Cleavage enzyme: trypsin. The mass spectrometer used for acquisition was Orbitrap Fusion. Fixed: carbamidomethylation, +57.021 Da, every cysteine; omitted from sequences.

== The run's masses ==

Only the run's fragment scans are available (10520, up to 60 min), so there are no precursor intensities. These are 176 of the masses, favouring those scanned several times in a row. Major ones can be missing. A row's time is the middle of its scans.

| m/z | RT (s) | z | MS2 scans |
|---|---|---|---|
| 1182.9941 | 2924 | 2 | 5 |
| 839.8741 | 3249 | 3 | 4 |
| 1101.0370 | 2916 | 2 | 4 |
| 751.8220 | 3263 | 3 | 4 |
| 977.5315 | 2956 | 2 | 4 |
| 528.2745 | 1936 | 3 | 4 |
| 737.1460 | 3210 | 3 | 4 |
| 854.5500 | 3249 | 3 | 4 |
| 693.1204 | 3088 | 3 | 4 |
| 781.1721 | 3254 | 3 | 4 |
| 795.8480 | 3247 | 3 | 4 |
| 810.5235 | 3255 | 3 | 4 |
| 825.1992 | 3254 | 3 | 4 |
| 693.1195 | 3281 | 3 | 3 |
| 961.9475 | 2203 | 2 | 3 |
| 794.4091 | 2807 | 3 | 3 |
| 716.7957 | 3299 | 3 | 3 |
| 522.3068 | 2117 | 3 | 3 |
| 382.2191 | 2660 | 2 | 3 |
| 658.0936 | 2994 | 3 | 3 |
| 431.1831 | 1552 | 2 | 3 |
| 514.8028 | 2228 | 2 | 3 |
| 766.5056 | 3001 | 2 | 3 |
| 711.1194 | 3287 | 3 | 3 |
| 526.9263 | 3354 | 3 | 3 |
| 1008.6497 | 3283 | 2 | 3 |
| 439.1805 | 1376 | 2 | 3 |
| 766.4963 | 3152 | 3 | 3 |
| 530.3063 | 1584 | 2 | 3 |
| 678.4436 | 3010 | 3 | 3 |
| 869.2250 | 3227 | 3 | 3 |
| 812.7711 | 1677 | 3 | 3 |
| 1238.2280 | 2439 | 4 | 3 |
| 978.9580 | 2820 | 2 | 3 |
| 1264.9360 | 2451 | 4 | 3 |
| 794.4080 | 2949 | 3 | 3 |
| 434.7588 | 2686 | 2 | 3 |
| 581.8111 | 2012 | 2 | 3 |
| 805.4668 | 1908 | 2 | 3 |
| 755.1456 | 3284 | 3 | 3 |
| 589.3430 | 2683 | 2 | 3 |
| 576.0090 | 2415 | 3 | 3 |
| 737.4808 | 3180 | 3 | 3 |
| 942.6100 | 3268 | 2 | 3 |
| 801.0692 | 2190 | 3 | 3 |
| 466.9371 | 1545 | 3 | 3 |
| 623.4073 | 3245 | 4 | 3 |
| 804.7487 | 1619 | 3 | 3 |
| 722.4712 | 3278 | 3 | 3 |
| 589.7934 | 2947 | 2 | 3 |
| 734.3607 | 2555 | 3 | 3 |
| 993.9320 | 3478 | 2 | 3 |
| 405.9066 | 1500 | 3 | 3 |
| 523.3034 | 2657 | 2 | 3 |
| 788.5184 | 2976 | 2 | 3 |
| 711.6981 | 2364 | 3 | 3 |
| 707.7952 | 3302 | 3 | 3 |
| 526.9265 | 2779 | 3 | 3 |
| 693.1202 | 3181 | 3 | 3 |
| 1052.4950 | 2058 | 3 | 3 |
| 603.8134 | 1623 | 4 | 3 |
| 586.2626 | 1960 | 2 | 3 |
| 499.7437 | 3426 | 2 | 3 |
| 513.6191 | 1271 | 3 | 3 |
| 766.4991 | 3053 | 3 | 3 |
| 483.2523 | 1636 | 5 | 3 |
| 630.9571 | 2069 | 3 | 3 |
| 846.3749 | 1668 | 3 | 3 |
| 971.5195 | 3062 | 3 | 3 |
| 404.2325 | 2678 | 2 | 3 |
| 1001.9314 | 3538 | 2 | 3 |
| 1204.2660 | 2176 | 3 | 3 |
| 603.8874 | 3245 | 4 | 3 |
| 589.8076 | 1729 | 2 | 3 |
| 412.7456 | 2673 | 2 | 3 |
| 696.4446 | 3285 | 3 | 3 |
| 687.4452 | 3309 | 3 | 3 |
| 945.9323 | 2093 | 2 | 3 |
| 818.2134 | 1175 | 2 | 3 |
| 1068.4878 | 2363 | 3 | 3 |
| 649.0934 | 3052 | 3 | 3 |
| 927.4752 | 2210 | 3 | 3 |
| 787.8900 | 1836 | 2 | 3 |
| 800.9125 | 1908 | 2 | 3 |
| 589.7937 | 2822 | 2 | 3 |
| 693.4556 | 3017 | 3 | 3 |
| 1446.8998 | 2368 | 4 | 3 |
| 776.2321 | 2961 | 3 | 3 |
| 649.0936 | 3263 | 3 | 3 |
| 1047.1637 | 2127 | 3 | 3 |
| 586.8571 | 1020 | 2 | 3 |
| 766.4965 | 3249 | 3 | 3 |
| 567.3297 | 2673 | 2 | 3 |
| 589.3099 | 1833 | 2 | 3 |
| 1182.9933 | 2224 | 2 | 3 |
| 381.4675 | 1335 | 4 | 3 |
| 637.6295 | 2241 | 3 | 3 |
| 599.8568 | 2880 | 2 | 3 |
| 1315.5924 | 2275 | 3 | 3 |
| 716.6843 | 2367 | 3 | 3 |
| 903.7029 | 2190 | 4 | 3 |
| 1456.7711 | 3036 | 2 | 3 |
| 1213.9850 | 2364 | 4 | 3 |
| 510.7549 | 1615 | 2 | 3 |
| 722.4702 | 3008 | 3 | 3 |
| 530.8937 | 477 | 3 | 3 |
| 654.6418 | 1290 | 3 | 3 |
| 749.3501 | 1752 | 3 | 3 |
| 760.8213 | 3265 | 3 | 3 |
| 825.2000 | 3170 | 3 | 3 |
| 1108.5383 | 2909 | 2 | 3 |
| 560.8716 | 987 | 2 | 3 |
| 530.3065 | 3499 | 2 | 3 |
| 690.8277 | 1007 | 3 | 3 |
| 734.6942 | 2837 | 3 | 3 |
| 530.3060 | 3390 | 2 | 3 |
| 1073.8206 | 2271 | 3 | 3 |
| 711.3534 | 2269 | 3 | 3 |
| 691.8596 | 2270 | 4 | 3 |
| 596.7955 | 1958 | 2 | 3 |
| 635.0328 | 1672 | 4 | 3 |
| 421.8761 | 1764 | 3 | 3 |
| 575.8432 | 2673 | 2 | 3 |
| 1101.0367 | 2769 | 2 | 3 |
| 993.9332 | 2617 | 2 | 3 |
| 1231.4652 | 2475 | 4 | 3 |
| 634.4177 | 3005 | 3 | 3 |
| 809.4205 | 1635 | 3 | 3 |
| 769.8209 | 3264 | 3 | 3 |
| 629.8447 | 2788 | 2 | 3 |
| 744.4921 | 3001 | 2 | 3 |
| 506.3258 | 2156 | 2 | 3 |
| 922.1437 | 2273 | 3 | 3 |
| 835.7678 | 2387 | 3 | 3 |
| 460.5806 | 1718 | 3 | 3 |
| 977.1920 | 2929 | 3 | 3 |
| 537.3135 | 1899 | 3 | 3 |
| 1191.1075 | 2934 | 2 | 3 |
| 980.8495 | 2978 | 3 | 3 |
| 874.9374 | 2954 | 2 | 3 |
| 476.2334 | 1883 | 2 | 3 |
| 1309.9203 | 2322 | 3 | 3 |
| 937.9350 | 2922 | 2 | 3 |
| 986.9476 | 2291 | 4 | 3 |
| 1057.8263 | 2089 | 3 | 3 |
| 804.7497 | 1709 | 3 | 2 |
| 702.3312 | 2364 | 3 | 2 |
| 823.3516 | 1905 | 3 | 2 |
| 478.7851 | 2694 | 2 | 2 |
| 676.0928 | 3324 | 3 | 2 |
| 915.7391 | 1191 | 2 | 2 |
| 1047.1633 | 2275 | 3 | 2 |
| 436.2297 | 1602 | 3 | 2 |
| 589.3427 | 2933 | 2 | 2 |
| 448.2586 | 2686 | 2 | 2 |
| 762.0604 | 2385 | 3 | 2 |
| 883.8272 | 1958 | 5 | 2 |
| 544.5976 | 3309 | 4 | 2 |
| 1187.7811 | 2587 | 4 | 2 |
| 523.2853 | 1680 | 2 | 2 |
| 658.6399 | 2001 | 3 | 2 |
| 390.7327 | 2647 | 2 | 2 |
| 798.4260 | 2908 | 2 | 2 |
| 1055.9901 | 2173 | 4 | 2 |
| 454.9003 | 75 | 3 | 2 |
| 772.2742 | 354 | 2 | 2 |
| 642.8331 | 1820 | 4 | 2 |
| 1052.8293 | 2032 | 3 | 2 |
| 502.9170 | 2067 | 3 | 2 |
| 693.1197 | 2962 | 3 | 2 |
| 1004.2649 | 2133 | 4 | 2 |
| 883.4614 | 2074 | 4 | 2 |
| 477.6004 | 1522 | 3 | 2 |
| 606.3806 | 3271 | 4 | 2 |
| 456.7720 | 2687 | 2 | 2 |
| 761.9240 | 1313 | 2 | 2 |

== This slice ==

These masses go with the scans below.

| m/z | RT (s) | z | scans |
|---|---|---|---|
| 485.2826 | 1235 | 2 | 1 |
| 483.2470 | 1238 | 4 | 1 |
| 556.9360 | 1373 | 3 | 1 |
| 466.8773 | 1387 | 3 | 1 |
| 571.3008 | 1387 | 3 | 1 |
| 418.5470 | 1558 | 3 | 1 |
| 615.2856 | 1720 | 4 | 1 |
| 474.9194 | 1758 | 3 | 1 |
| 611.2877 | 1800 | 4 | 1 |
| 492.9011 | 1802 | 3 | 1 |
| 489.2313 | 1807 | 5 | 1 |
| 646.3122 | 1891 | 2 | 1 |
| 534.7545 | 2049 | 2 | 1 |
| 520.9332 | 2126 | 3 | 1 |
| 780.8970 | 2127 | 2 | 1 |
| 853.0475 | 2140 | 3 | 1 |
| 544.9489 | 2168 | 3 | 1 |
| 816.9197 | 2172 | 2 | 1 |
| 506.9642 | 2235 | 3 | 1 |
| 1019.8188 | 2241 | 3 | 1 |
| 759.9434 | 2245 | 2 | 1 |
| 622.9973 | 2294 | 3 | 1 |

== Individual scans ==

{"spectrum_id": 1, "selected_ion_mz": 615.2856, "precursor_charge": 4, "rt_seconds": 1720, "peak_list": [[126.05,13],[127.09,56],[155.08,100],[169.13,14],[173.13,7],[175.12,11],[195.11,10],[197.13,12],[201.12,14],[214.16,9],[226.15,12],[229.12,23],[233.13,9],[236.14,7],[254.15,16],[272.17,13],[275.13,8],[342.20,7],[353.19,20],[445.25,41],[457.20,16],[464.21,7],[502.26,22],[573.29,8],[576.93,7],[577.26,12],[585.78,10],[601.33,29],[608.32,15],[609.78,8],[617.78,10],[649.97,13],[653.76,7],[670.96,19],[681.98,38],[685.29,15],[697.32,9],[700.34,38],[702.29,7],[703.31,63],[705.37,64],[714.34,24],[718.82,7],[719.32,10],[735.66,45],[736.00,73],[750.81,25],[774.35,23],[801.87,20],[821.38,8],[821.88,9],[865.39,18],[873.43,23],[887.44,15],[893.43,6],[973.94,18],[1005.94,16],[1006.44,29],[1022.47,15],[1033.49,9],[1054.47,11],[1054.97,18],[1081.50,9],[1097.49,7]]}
Identified fragments:
  175.12 y1
  445.25 y5
  608.32 y6
  705.37 y7
  353.19 y7(2+)
  893.43 y9
  1097.49 y11
  617.78 y12(2+)
  1005.94 y18(2+)
  670.96 y18(3+)
  1054.47 y19(2+)
  703.31 y19(3+)
  735.66 y20(3+)
  155.08 b2
  254.15 b3
  1033.49 y11-CH4SO
  585.78 y12-CH4SO(2+)
  973.94 y18-CH4SO(2+)
  1022.47 y19-CH4SO(2+)
  236.14 b3-H2O
  774.35 b14-H2O(2+)
  127.09 a2
  226.15 a3
  169.13 int. PV-CO
  195.11 int. PP
  197.13 int. PV
  275.13 int. HH
  697.32 int. PPPMHH
  736.00 y20(3+) isotope
  1006.44 y18(2+) isotope
  1054.97 y19(2+) isotope
Top candidate: GPVPPPMHHHHHGM(ox)GMPYGGVGR
ID confidence: 0.60
Could also be: GPVPPPM(ox)HHHHHGMGMPYGGVGR (0.30); GPVPPPMHHHHHGMGM(ox)PYGGVGR (0.10)
The peaks do not settle the modification site.

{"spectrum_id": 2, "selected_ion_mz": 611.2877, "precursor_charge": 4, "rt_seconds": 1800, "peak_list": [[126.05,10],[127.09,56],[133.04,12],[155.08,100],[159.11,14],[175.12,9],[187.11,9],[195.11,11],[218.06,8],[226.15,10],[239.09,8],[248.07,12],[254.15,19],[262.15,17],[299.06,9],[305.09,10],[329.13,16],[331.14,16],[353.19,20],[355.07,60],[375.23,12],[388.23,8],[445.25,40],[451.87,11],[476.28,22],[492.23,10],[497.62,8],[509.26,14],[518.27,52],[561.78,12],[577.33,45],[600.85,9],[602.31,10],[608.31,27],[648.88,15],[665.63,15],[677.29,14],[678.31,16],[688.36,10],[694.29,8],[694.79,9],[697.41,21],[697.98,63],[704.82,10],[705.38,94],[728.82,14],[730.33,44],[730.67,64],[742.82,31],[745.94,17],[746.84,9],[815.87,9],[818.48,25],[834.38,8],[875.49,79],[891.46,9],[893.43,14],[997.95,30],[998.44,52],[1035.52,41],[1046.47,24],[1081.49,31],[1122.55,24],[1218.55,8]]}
Identified fragments:
  175.12 y1
  388.23 y4
  445.25 y5
  608.31 y6
  353.19 y7(2+)
  893.43 y9
  1081.49 y11
  1218.55 y12
  678.31 y13(2+)
  746.84 y14(2+)
  997.95 y18(2+)
  665.63 y18(3+)
  1046.47 y19(2+)
  697.98 y19(3+)
  730.33 y20(3+)
  155.08 b2
  254.15 b3
  127.09 a2
  226.15 a3
  195.11 int. PP
  730.67 y20(3+) isotope
  998.44 y18(2+) isotope
Top candidate: GPVPPPMHHHHHGMGMPYGGVGR
ID confidence: 0.99

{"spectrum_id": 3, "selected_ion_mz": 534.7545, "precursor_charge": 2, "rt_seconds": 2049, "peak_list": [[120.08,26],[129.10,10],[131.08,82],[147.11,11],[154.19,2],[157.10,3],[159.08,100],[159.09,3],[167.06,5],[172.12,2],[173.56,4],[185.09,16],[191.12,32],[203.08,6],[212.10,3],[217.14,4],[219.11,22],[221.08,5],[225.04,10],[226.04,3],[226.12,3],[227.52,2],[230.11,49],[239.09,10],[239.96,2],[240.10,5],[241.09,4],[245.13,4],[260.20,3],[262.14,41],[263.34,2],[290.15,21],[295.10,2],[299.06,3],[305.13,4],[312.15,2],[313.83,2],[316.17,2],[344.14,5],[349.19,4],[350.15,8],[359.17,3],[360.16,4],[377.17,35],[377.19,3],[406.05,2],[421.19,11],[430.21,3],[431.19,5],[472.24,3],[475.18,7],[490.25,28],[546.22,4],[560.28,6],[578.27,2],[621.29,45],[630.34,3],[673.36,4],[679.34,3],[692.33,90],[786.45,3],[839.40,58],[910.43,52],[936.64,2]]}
Identified fragments:
  147.11 y1
  262.14 y2
  377.17 y3
  490.25 y4
  621.29 y5
  692.33 y6
  839.40 y7
  910.43 y8
  159.08 b2
  230.11 b3
  129.10 y1-H2O
  472.24 y4-H2O
  212.10 b3-H2O
  359.17 b4-H2O
  430.21 b5-H2O
  131.08 a2
  191.12 int. AF-CO
  203.08 int. AM
  217.14 int. MI-CO
  219.11 int. AF
  245.13 int. MI
  290.15 int. AAF
  316.17 int. AMI
  344.14 int. IDD
  350.15 int. FAM
  360.16 int. MID
  421.19 int. AFAM
  431.19 int. AMID
  475.18 int. MIDD
  120.08 F immonium
Top candidate: SAAFAMIDDK
ID confidence: 0.99

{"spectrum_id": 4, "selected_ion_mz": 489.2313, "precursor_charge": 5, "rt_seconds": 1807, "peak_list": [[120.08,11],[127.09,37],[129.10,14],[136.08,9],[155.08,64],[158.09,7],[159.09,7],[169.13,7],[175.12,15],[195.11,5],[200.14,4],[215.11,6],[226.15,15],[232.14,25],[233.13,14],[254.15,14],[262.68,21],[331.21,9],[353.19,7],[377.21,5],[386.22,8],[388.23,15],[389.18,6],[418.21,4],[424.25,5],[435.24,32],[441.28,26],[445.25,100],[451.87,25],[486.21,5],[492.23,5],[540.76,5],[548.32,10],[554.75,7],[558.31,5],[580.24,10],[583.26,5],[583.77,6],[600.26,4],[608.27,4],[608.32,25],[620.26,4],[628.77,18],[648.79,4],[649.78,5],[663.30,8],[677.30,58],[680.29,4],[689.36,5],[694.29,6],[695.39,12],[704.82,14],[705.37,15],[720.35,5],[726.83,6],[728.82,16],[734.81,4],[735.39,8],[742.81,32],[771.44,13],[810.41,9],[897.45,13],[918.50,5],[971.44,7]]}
Same neutral mass as scan 2, in a different charge state and at about the same time. Recurring here: scan 2's b2, b3, y1, y4, y5, y6 and y7(2+).
Identified fragments:
  175.12 y1
  232.14 y2
  331.21 y3
  388.23 y4
  445.25 y5
  608.32 y6
  353.19 y7(2+)
  155.08 b2
  254.15 b3
  158.09 y1-NH3
  215.11 y2-NH3
  127.09 a2
  226.15 a3
  195.11 int. PP
  136.08 Y immonium
Top candidate: GPVPPPMHHHHHGMGMPYGGVGR
ID confidence: 0.90

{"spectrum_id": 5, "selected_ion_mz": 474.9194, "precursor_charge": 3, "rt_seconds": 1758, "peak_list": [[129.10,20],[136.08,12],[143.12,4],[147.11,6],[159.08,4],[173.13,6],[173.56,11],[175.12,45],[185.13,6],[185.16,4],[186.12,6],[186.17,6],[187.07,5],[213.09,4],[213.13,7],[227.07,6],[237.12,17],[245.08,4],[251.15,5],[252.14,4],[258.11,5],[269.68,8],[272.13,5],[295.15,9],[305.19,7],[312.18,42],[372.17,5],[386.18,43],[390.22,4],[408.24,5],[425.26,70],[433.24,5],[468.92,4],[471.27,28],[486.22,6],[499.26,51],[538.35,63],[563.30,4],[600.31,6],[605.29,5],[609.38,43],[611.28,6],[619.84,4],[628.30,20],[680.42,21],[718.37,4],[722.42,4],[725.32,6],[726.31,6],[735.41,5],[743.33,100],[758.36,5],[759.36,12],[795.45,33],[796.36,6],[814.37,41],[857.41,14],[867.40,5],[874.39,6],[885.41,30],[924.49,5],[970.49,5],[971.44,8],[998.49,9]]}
Identified fragments:
  175.12 y1
  312.18 y2
  425.26 y3
  213.13 y3(2+)
  538.35 y4
  269.68 y4(2+)
  609.38 y5
  305.19 y5(2+)
  680.42 y6
  795.45 y7
  924.49 y8
  272.13 b2
  386.18 b3
  499.26 b4
  628.30 b5
  743.33 b6
  372.17 b6(2+)
  814.37 b7
  885.41 b8
  998.49 b9
  295.15 y2-NH3
  408.24 y3-NH3
  611.28 b5-NH3
  725.32 b6-H2O
  726.31 b6-NH3
  796.36 b7-H2O
  867.40 b8-H2O
  471.27 a4
  600.31 a5
  857.41 a8
  970.49 a9
  468.92 p-H2O(3+)
  159.08 int. DA-CO
  185.13 int. AL
  187.07 int. DA
  227.07 int. ED-H2O
  245.08 int. ED
  251.15 int. LH
  258.11 int. DAA
Top candidate: RDNLEDAALLHR
ID confidence: 0.99

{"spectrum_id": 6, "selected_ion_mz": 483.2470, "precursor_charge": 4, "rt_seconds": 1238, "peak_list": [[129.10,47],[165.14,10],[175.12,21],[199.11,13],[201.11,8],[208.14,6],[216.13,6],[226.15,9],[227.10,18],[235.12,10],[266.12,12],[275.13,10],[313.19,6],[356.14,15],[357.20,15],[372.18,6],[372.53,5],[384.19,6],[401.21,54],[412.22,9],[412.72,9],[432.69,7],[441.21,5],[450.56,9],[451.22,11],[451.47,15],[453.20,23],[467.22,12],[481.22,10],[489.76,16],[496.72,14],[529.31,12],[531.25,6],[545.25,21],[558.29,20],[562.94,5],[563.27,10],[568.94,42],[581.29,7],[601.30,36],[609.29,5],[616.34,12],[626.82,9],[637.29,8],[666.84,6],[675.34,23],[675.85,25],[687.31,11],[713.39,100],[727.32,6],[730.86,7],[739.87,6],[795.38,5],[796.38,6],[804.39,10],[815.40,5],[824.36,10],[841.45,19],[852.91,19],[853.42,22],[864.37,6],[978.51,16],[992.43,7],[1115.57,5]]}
Identified fragments:
  175.12 y1
  401.21 y3
  201.11 y3(2+)
  529.31 y4
  616.34 y5
  713.39 y6
  357.20 y6(2+)
  841.45 y7
  978.51 y8
  489.76 y8(2+)
  1115.57 y9
  558.29 y9(2+)
  372.53 y9(3+)
  626.82 y10(2+)
  675.34 y11(2+)
  450.56 y11(3+)
  739.87 y12(2+)
  804.39 y13(2+)
  852.91 y14(2+)
  568.94 y14(3+)
  601.30 y15(3+)
  451.22 y15(4+)
  226.15 b2
  581.29 b5
  815.40 b7
  609.29 b10(2+)
  384.19 y3-NH3
  412.22 y7-H2O(2+)
  412.72 y7-NH3(2+)
  666.84 y11-NH3(2+)
  730.86 y12-H2O(2+)
  795.38 y13-H2O(2+)
  208.14 b2-H2O
  199.11 int. PE-CO
  216.13 int. SK
  227.10 int. PE
  235.12 int. PH
  266.12 int. HQ
  275.13 int. HH
  313.19 int. PSK
  356.14 int. PEE
  372.18 int. PHH
  453.20 int. PPEE
  637.29 int. PHHHQ
  687.31 int. PPEEPH
  727.32 int. PEEPHH
  451.47 y15(4+) isotope
  675.85 y11(2+) isotope
  853.42 y14(2+) isotope
Top candidate: KPPEEPHHHQPSKPER
ID confidence: 0.99

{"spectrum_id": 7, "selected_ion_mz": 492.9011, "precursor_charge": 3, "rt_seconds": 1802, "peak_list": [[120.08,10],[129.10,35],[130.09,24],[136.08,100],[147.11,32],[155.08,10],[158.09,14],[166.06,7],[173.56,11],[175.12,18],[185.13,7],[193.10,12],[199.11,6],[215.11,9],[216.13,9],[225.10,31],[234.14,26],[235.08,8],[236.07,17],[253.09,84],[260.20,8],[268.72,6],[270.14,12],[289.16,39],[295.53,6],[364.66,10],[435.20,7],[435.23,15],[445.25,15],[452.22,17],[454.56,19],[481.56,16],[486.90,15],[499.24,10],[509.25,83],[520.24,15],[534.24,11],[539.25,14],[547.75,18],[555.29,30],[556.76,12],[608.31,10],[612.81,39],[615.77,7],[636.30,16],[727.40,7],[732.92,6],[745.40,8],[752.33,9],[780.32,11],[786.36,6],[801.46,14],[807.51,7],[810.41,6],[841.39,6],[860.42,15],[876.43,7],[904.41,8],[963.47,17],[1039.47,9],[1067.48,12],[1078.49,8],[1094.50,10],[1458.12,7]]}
Identified fragments:
  147.11 y1
  234.14 y2
  539.25 y5
  636.30 y6
  555.29 y10(2+)
  612.81 y11(2+)
  454.56 y12(3+)
  253.09 b2
  364.66 b6(2+)
  841.39 b7
  556.76 b10(2+)
  129.10 y1-H2O
  130.09 y1-NH3
  216.13 y2-H2O
  235.08 b2-H2O
  1094.50 b10-H2O
  547.75 b10-H2O(2+)
  225.10 a2
  486.90 p-H2O(3+)
  120.08 F immonium
Top candidate: DHDGFRIPSSMSK
ID confidence: 0.99
Looks chimeric with: SSLPHHMGGYYEVGYGGR (4+, m/z 492.48): y1 175.12, y3 289.16, y4 452.22, y5 509.25, y6 608.31, b9 904.41

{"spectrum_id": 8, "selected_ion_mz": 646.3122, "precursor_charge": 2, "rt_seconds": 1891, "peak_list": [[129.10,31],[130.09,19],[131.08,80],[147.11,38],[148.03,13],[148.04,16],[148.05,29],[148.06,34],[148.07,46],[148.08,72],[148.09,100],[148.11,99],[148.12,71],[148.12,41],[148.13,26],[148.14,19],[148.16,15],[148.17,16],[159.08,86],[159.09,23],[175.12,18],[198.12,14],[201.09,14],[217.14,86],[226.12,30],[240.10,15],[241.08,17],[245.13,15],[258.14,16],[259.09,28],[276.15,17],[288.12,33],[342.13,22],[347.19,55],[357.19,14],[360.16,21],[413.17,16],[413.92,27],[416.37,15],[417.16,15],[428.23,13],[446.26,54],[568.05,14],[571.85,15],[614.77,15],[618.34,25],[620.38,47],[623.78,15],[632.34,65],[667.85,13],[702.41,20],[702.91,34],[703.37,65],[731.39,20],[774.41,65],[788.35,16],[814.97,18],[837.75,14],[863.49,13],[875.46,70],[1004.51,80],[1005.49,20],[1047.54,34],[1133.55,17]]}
Identified fragments:
  147.11 y1
  276.15 y2
  347.19 y3
  446.26 y4
  632.34 y5
  703.37 y6
  774.41 y7
  875.46 y8
  1004.51 y9
  1133.55 y10
  159.08 b2
  288.12 b3
  417.16 b4
  129.10 y1-H2O
  130.09 y1-NH3
  258.14 y2-H2O
  131.08 a2
  357.19 int. AWV
  428.23 int. AAWV
  159.09 W immonium
Top candidate: SAEETAAWVAEK
ID confidence: 0.99

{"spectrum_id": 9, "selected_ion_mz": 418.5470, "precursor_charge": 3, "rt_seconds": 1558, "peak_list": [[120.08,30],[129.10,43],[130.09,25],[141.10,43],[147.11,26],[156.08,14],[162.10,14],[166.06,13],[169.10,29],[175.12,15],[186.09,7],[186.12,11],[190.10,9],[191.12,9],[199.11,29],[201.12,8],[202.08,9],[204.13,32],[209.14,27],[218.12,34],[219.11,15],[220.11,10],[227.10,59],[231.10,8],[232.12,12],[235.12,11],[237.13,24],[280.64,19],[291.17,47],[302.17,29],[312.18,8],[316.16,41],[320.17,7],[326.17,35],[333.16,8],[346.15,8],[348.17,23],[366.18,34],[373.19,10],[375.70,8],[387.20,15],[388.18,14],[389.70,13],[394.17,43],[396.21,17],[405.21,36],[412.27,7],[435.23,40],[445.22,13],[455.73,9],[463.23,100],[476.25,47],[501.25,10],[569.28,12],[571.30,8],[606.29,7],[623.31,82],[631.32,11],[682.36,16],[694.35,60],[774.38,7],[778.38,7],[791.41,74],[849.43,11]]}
Identified fragments:
  147.11 y1
  204.13 y2
  291.17 y3
  405.21 y4
  476.25 y5
  623.31 y6
  694.35 y7
  791.41 y8
  396.21 y8(2+)
  227.10 b2
  326.17 b3
  463.23 b4
  232.12 b4(2+)
  280.64 b5(2+)
  631.32 b6
  316.16 b6(2+)
  778.38 b7
  389.70 b7(2+)
  849.43 b8
  129.10 y1-H2O
  130.09 y1-NH3
  186.12 y2-H2O
  387.20 y4-H2O
  388.18 y4-NH3
  606.29 y6-NH3
  774.38 y8-NH3
  455.73 y9-H2O(2+)
  445.22 b4-H2O
  199.11 a2
  435.23 a4
  141.10 int. PA-CO
  169.10 int. PA
  186.09 int. AN
  191.12 int. AF-CO
  202.08 int. NS
  209.14 int. VH-CO
  219.11 int. AF
  235.12 int. HP
  237.13 int. VH
  333.16 int. FAN
  348.17 int. EVH-H2O
  366.18 int. EVH
  501.25 int. PAFAN
  120.08 F immonium
Top candidate: PEVHPAFANSGK
ID confidence: 0.99

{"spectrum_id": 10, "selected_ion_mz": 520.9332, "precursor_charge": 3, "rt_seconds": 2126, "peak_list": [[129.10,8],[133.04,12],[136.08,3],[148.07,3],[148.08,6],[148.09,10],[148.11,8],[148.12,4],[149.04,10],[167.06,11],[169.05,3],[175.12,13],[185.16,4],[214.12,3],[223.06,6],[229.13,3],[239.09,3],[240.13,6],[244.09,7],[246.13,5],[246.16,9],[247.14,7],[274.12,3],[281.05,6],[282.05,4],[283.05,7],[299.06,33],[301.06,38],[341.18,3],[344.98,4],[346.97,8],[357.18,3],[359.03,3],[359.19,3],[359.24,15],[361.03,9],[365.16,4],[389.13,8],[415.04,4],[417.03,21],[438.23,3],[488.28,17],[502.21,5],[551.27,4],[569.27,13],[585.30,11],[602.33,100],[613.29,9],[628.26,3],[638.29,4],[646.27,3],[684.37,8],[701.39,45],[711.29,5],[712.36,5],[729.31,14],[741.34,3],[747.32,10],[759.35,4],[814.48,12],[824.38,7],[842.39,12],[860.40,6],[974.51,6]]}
Identified fragments:
  175.12 y1
  246.16 y2
  359.24 y3
  488.28 y4
  602.33 y5
  701.39 y6
  814.48 y7
  974.51 y8
  359.19 b3
  747.32 b6
  860.40 b7
  229.13 y2-NH3
  585.30 y5-NH3
  684.37 y6-NH3
  240.13 b2-H2O
  341.18 b3-H2O
  438.23 b4-H2O
  569.27 b5-H2O
  729.31 b6-H2O
  365.16 b6-H2O(2+)
  842.39 b7-H2O
  214.12 int. VN
  244.09 int. NE
  246.13 int. CL-CO
  274.12 int. CL
  357.18 int. NEL
  389.13 int. PMC
  502.21 int. PMCL
  133.04 C(cam) immonium
Top candidate: EKTPMCLVNELAR
ID confidence: 0.99

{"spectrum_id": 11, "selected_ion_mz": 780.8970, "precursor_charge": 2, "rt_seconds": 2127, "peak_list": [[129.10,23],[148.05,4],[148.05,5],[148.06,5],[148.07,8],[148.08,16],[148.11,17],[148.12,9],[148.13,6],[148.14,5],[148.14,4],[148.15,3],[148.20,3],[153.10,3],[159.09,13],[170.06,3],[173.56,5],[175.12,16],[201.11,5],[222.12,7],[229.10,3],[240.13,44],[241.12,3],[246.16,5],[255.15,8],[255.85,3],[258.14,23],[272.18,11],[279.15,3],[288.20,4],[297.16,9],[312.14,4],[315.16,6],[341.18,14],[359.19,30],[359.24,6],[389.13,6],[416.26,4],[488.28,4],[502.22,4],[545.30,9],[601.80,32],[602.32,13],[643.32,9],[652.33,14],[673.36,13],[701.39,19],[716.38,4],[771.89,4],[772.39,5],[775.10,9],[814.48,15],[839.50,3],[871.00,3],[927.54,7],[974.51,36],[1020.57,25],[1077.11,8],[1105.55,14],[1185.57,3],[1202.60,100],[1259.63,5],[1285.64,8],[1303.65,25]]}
The same neutral mass as scan 10, in a different charge state and at about the same time. The peaks in common include that scan's y1, y2, y3, y4, y5, y6, y7 and y8.
Identified fragments:
  175.12 y1
  246.16 y2
  359.24 y3
  488.28 y4
  602.32 y5
  701.39 y6
  814.48 y7
  974.51 y8
  1105.55 y9
  1202.60 y10
  601.80 y10(2+)
  1303.65 y11
  652.33 y11(2+)
  716.38 y12(2+)
  258.14 b2
  359.19 b3
  1185.57 y10-NH3
  1285.64 y11-H2O
  643.32 y11-H2O(2+)
  240.13 b2-H2O
  241.12 b2-NH3
  341.18 b3-H2O
  771.89 p-H2O(2+)
  772.39 p-NH3(2+)
  201.11 int. PM-CO
  229.10 int. PM
  389.13 int. PMC
  502.22 int. PMCL
Top candidate: EKTPMCLVNELAR
ID confidence: 0.99

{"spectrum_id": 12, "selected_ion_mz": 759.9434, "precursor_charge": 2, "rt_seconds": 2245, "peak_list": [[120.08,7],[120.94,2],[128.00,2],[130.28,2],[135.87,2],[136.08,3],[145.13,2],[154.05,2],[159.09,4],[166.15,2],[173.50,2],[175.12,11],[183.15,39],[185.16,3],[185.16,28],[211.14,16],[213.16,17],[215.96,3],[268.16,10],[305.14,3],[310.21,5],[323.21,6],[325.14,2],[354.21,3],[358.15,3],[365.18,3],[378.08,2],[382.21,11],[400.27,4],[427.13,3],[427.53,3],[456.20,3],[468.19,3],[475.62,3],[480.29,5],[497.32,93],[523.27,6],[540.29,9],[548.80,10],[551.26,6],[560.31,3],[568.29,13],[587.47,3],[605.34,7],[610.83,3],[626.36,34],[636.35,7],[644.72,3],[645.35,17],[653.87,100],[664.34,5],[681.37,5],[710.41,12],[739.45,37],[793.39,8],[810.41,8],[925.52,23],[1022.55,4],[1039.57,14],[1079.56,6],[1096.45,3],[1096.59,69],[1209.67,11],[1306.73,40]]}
Identified fragments:
  175.12 y1
  400.27 y3
  497.32 y4
  626.36 y5
  739.45 y6
  925.52 y7
  1039.57 y8
  1096.59 y9
  548.80 y9(2+)
  1209.67 y10
  605.34 y10(2+)
  1306.73 y11
  653.87 y11(2+)
  710.41 y12(2+)
  213.16 b2
  310.21 b3
  480.29 y4-NH3
  1079.56 y9-NH3
  645.35 y11-NH3(2+)
  185.16 a2
  183.15 int. LP-CO
  211.14 int. LP
  268.16 int. PIG
  323.21 int. PPK
  358.15 int. GNW
  382.21 int. PIGN
  568.29 int. PIGNW
  681.37 int. PIGNWI
  159.09 W immonium
Top candidate: VLPIGNWIEPPKR
ID confidence: 0.99

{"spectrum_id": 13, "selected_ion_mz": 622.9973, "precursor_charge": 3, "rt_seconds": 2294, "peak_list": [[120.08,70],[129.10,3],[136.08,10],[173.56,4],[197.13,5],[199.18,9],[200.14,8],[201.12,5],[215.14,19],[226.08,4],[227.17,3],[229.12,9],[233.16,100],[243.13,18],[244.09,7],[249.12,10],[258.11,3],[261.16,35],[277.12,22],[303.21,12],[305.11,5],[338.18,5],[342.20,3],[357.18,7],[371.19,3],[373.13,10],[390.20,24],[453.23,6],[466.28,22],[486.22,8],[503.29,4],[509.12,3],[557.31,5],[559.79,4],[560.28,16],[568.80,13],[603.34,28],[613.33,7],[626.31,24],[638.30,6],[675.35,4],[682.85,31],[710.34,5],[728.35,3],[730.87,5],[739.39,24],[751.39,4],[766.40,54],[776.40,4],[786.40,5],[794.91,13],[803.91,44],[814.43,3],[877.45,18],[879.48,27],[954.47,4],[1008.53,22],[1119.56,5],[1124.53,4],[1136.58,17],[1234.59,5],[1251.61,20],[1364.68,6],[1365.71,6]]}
Identified fragments:
  303.21 y2
  466.28 y3
  603.34 y4
  766.40 y5
  879.48 y6
  1008.53 y7
  1136.58 y8
  568.80 y8(2+)
  1251.61 y9
  626.31 y9(2+)
  682.85 y10(2+)
  739.39 y11(2+)
  803.91 y12(2+)
  877.45 y13(2+)
  261.16 b2
  390.20 b3
  129.10 y1-H2O
  1119.56 y8-NH3
  559.79 y8-H2O(2+)
  560.28 y8-NH3(2+)
  1234.59 y9-NH3
  794.91 y12-H2O(2+)
  233.16 a2
  199.18 int. LL-CO
  201.12 int. LD-CO
  215.14 int. EL-CO
  227.17 int. LL
  229.12 int. LD
  243.13 int. EL
  244.09 int. DQ
  249.12 int. FE-CO
  258.11 int. QE
  277.12 int. FE
  342.20 int. LLD
  357.18 int. LDQ
  371.19 int. QEI
  373.13 int. DQE
  486.22 int. LDQE
  120.08 F immonium
  136.08 Y immonium
Top candidate: LFELLDQEIYHYRK
ID confidence: 0.99

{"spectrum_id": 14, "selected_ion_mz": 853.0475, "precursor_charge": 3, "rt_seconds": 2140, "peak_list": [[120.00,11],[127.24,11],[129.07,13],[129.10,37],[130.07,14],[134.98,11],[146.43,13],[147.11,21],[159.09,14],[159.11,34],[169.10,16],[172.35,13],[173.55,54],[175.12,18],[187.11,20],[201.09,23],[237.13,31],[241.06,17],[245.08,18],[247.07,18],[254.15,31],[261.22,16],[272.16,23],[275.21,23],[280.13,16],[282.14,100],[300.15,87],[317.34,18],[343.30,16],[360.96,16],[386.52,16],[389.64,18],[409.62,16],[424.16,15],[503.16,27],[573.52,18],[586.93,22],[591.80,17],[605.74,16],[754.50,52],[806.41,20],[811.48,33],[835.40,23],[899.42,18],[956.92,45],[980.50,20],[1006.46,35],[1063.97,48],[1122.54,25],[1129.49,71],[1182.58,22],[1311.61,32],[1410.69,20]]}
Identified fragments:
  147.11 y1
  275.21 y2
  980.50 y10
  1182.58 y12
  1410.69 y14
  956.92 y18(2+)
  1006.46 y19(2+)
  1063.97 y20(2+)
  1129.49 y21(2+)
  201.09 b2
  300.15 b3
  129.10 y1-H2O
  187.11 y3-NH3(2+)
  282.14 b3-H2O
  272.16 a3
  245.08 int. DE
  247.07 int. MD
  503.16 int. DEEE
Top candidate: (ac)-ASVMDVDEEEVEMASSSSGKGDKK
ID confidence: 0.99

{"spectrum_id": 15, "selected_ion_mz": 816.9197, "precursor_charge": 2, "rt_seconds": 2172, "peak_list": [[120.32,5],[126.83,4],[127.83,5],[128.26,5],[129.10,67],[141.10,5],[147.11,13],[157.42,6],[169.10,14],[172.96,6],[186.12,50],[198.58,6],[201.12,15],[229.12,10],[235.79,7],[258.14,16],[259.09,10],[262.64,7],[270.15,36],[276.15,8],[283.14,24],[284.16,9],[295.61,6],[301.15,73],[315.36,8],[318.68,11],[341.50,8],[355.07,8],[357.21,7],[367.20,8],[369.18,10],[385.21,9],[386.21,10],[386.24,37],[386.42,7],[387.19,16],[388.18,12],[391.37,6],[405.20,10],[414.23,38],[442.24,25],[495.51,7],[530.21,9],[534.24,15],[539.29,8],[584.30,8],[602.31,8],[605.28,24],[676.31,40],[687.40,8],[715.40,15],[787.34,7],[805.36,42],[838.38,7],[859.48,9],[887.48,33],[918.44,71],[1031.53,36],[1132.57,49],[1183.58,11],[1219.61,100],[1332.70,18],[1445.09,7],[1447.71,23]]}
Identified fragments:
  147.11 y1
  276.15 y2
  405.20 y3
  534.24 y4
  605.28 y5
  676.31 y6
  805.36 y7
  918.44 y8
  1031.53 y9
  1132.57 y10
  1219.61 y11
  1332.70 y12
  1447.71 y13
  186.12 b2
  301.15 b3
  414.23 b4
  602.31 b6
  715.40 b7
  129.10 y1-H2O
  258.14 y2-H2O
  387.19 y3-H2O
  787.34 y7-H2O
  169.10 b2-NH3
  283.14 b3-H2O
  584.30 b6-H2O
  386.24 a4
  687.40 a7
  201.12 int. IS
  229.12 int. DI
  259.09 int. EE
  357.21 int. KDI
  385.21 int. IEAA
Top candidate: GKDISTIIEAAEEEK
ID confidence: 0.99

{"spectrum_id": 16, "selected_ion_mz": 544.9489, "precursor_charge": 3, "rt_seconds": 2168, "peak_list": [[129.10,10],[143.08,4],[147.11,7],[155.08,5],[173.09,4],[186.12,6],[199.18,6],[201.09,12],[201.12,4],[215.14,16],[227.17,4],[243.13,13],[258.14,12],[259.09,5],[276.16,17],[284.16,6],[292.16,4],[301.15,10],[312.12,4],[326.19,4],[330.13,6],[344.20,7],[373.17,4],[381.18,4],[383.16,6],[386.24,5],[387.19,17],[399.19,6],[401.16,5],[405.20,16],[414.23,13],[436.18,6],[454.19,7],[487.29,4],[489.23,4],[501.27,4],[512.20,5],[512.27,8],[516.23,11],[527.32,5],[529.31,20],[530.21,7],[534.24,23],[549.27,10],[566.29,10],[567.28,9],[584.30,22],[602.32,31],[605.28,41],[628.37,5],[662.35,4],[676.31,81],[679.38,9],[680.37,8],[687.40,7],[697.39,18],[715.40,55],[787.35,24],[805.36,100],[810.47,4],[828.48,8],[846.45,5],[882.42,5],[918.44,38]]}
The same neutral mass as scan 15, in a different charge state and at about the same time. Recurring here: that scan's y1, y2, y3, y4, y5, y6, y7 and y8.
Identified fragments:
  147.11 y1
  276.16 y2
  405.20 y3
  534.24 y4
  605.28 y5
  676.31 y6
  805.36 y7
  918.44 y8
  186.12 b2
  301.15 b3
  414.23 b4
  501.27 b5
  602.32 b6
  715.40 b7
  828.48 b8
  129.10 y1-H2O
  258.14 y2-H2O
  387.19 y3-H2O
  516.23 y4-H2O
  787.35 y7-H2O
  584.30 b6-H2O
  697.39 b7-H2O
  810.47 b8-H2O
  386.24 a4
  687.40 a7
  143.08 int. AA
  173.09 int. EA-CO
  199.18 int. II-CO
  201.09 int. EA
  201.12 int. IS
  215.14 int. TI
  227.17 int. II
  243.13 int. IE
  259.09 int. EE
  312.12 int. AEE-H2O
  330.13 int. AEE
  401.16 int. EAAE
Top candidate: GKDISTIIEAAEEEK
ID confidence: 0.99

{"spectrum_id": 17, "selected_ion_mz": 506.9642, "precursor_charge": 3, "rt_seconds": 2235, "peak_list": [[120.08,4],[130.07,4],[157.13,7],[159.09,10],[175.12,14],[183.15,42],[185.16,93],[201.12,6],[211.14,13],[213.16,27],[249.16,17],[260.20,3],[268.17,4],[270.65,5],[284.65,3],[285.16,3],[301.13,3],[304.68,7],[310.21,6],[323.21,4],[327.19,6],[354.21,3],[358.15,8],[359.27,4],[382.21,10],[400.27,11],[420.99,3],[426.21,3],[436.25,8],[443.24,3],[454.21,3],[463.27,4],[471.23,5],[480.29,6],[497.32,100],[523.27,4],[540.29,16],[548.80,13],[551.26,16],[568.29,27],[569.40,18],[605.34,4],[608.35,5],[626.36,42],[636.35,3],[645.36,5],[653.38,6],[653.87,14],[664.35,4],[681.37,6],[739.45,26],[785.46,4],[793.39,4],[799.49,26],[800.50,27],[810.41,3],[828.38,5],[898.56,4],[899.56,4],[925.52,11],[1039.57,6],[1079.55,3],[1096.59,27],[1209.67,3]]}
The same neutral mass as scan 12, at another charge and at about the same time. Shared peaks include scan 12's y6, y7, y8, y9, y9(2+), y10, y10(2+) and y11(2+).
Identified fragments:
  175.12 y1
  400.27 y3
  497.32 y4
  249.16 y4(2+)
  626.36 y5
  739.45 y6
  925.52 y7
  463.27 y7(2+)
  1039.57 y8
  1096.59 y9
  548.80 y9(2+)
  1209.67 y10
  605.34 y10(2+)
  653.87 y11(2+)
  436.25 y11(3+)
  213.16 b2
  310.21 b3
  480.29 y4-NH3
  608.35 y5-H2O
  304.68 y5-H2O(2+)
  1079.55 y9-NH3
  645.36 y11-NH3(2+)
  185.16 a2
  183.15 int. LP-CO
  211.14 int. LP
  268.17 int. PIG
  285.16 int. IGN
  301.13 int. NW
  323.21 int. PPK
  358.15 int. GNW
  382.21 int. PIGN
  471.23 int. IGNW
  568.29 int. PIGNW
  681.37 int. PIGNWI
  159.09 W immonium
Top candidate: VLPIGNWIEPPKR
ID confidence: 0.99
Looks chimeric with: LVTEPLVLK (2+, m/z 506.33): y2 260.20, y3 359.27, y5 569.40, y7 799.49, y8 898.56

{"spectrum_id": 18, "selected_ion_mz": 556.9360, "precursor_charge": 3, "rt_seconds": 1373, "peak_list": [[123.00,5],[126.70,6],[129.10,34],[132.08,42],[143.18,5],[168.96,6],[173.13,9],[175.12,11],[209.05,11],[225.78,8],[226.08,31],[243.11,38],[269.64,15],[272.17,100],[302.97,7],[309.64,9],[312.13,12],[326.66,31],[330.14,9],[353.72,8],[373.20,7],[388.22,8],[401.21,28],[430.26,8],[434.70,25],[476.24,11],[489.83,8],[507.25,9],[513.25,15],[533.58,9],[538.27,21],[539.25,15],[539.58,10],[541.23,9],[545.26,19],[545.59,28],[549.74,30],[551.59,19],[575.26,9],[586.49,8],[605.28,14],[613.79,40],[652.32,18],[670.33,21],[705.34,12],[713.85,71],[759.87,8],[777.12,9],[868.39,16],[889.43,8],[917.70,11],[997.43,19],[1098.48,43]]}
Identified fragments:
  175.12 y1
  272.17 y2
  401.21 y3
  538.27 y4
  269.64 y4(2+)
  652.32 y5
  326.66 y5(2+)
  868.39 y7
  434.70 y7(2+)
  997.43 y8
  1098.48 y9
  549.74 y9(2+)
  613.79 y10(2+)
  670.33 y11(2+)
  713.85 y12(2+)
  476.24 y12(3+)
  243.11 b2
  330.14 b3
  541.23 y9-NH3(2+)
  605.28 y10-NH3(2+)
  705.34 y12-NH3(2+)
  226.08 b2-NH3
  312.13 b3-H2O
  430.26 int. SLKT
Top candidate: NQSLKTETDNHEPR
ID confidence: 0.99

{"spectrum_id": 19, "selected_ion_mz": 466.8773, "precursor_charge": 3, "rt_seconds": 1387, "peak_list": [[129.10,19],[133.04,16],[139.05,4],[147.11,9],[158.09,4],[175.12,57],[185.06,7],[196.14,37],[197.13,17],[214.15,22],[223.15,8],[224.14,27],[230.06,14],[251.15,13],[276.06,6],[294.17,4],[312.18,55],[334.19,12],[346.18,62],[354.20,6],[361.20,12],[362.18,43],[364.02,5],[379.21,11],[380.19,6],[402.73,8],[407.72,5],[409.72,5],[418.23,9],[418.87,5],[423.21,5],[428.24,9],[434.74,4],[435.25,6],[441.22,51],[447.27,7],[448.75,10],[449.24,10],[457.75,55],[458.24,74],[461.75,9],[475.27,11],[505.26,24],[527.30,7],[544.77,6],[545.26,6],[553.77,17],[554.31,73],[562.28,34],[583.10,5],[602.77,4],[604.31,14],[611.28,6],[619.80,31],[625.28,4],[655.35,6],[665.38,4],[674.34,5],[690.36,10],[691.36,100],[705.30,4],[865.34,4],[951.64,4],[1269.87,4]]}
Identified fragments:
  175.12 y1
  354.20 y5(2+)
  418.23 y6(2+)
  461.75 y7(2+)
  505.26 y8(2+)
  562.28 y9(2+)
  619.80 y10(2+)
  276.06 b2
  158.09 y1-NH3
  428.24 y3-NH3
  527.30 y4-NH3
  690.36 y5-NH3
  409.72 y6-NH3(2+)
  553.77 y9-NH3(2+)
  611.28 y10-NH3(2+)
  133.04 a1
Top candidate: CDNSSQYVNRR
ID confidence: 0.99

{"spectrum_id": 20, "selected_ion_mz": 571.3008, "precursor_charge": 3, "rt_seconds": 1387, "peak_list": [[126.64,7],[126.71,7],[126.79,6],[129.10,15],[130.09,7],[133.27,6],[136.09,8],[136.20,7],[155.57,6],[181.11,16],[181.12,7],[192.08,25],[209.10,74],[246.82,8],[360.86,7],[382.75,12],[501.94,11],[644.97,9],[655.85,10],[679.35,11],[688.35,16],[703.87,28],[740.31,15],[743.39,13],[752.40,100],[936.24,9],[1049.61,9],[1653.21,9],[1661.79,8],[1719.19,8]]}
Identified fragments:
  382.75 y6(2+)
  703.87 y12(2+)
  752.40 y13(2+)
  501.94 y13(3+)
  209.10 b2
  129.10 y1-H2O
  130.09 y1-NH3
  743.39 y13-H2O(2+)
  181.11 a2
Top candidate: AHPPTVDDDVKRPHK
ID confidence: 0.60
Could also be: anything else (0.40)

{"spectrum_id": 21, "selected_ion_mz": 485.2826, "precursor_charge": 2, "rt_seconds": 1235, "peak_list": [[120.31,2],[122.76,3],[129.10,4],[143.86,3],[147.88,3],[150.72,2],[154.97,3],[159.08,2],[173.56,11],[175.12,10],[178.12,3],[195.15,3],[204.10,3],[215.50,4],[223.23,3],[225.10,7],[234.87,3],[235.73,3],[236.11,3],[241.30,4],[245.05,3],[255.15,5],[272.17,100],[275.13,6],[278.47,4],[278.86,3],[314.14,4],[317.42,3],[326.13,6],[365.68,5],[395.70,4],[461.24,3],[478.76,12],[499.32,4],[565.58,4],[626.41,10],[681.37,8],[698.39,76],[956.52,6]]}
Identified fragments:
  175.12 y1
  272.17 y2
  698.39 b7
  255.15 y2-NH3
  681.37 b7-NH3
Top candidate: AISAAQRPR
ID confidence: 0.50
Could also be: anything else (0.50)

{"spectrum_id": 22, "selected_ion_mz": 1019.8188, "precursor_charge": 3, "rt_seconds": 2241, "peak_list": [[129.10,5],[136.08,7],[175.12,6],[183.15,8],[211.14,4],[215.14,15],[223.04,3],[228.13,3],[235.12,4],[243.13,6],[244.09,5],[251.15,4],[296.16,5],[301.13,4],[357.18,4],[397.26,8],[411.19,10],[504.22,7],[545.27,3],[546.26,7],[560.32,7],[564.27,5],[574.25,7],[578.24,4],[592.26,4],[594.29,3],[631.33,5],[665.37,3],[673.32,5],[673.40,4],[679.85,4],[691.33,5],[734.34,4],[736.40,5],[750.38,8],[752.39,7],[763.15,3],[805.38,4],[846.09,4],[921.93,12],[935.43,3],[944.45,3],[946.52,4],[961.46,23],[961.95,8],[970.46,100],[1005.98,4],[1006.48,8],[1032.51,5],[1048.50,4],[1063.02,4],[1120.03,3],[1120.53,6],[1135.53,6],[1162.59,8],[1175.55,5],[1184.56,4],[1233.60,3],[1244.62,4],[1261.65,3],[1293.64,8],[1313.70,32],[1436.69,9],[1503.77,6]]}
Identified fragments:
  175.12 y1
  750.38 y7
  961.46 y9
  1048.50 y10
  1135.53 y11
  1436.69 y14
  921.93 y18(2+)
  970.46 y19(2+)
  1005.98 y20(2+)
  1120.03 y22(2+)
  1233.60 y24(2+)
  243.13 b2
  592.26 b5
  691.33 b6
  961.95 b18(2+)
  545.27 y5-NH3
  944.45 y9-NH3
  1175.55 y23-NH3(2+)
  296.16 b3-H2O
  411.19 b4-H2O
  574.25 b5-H2O
  673.32 b6-H2O
  215.14 a2
  564.27 a5
  228.13 int. VQ
  244.09 int. QD
  357.18 int. QDL
  504.22 int. PPGHD
  136.08 Y immonium
  1006.48 y20(2+) isotope
  1120.53 y22(2+) isotope
Top candidate: ELADYVQDLAPPGHDTSLSSPNSTGTTQR
ID confidence: 0.90

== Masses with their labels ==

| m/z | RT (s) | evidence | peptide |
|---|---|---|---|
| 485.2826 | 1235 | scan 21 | AISAAQRPR (only a guess) |
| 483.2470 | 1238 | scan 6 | KPPEEPHHHQPSKPER |
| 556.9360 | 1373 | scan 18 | NQSLKTETDNHEPR |
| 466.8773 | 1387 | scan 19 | CDNSSQYVNRR |
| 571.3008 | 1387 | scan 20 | AHPPTVDDDVKRPHK (uncertain) |
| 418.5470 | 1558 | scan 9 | PEVHPAFANSGK |
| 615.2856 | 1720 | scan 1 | GPVPPPMHHHHHGM(ox)GMPYGGVGR (site uncertain) |
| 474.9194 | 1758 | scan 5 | RDNLEDAALLHR |
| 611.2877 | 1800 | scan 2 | GPVPPPMHHHHHGMGMPYGGVGR |
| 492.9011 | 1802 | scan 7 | DHDGFRIPSSMSK |
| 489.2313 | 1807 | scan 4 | GPVPPPMHHHHHGMGMPYGGVGR |
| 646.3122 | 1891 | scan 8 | SAEETAAWVAEK |
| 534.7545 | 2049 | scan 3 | SAAFAMIDDK |
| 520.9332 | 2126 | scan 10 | EKTPMCLVNELAR |
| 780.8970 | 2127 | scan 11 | EKTPMCLVNELAR |
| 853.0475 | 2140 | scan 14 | (ac)-ASVMDVDEEEVEMASSSSGKGDKK |
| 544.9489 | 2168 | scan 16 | GKDISTIIEAAEEEK |
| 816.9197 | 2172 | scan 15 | GKDISTIIEAAEEEK |
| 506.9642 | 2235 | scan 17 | VLPIGNWIEPPKR |
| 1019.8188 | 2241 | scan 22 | ELADYVQDLAPPGHDTSLSSPNSTGTTQR |
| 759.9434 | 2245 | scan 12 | VLPIGNWIEPPKR |
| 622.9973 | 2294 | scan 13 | LFELLDQEIYHYRK |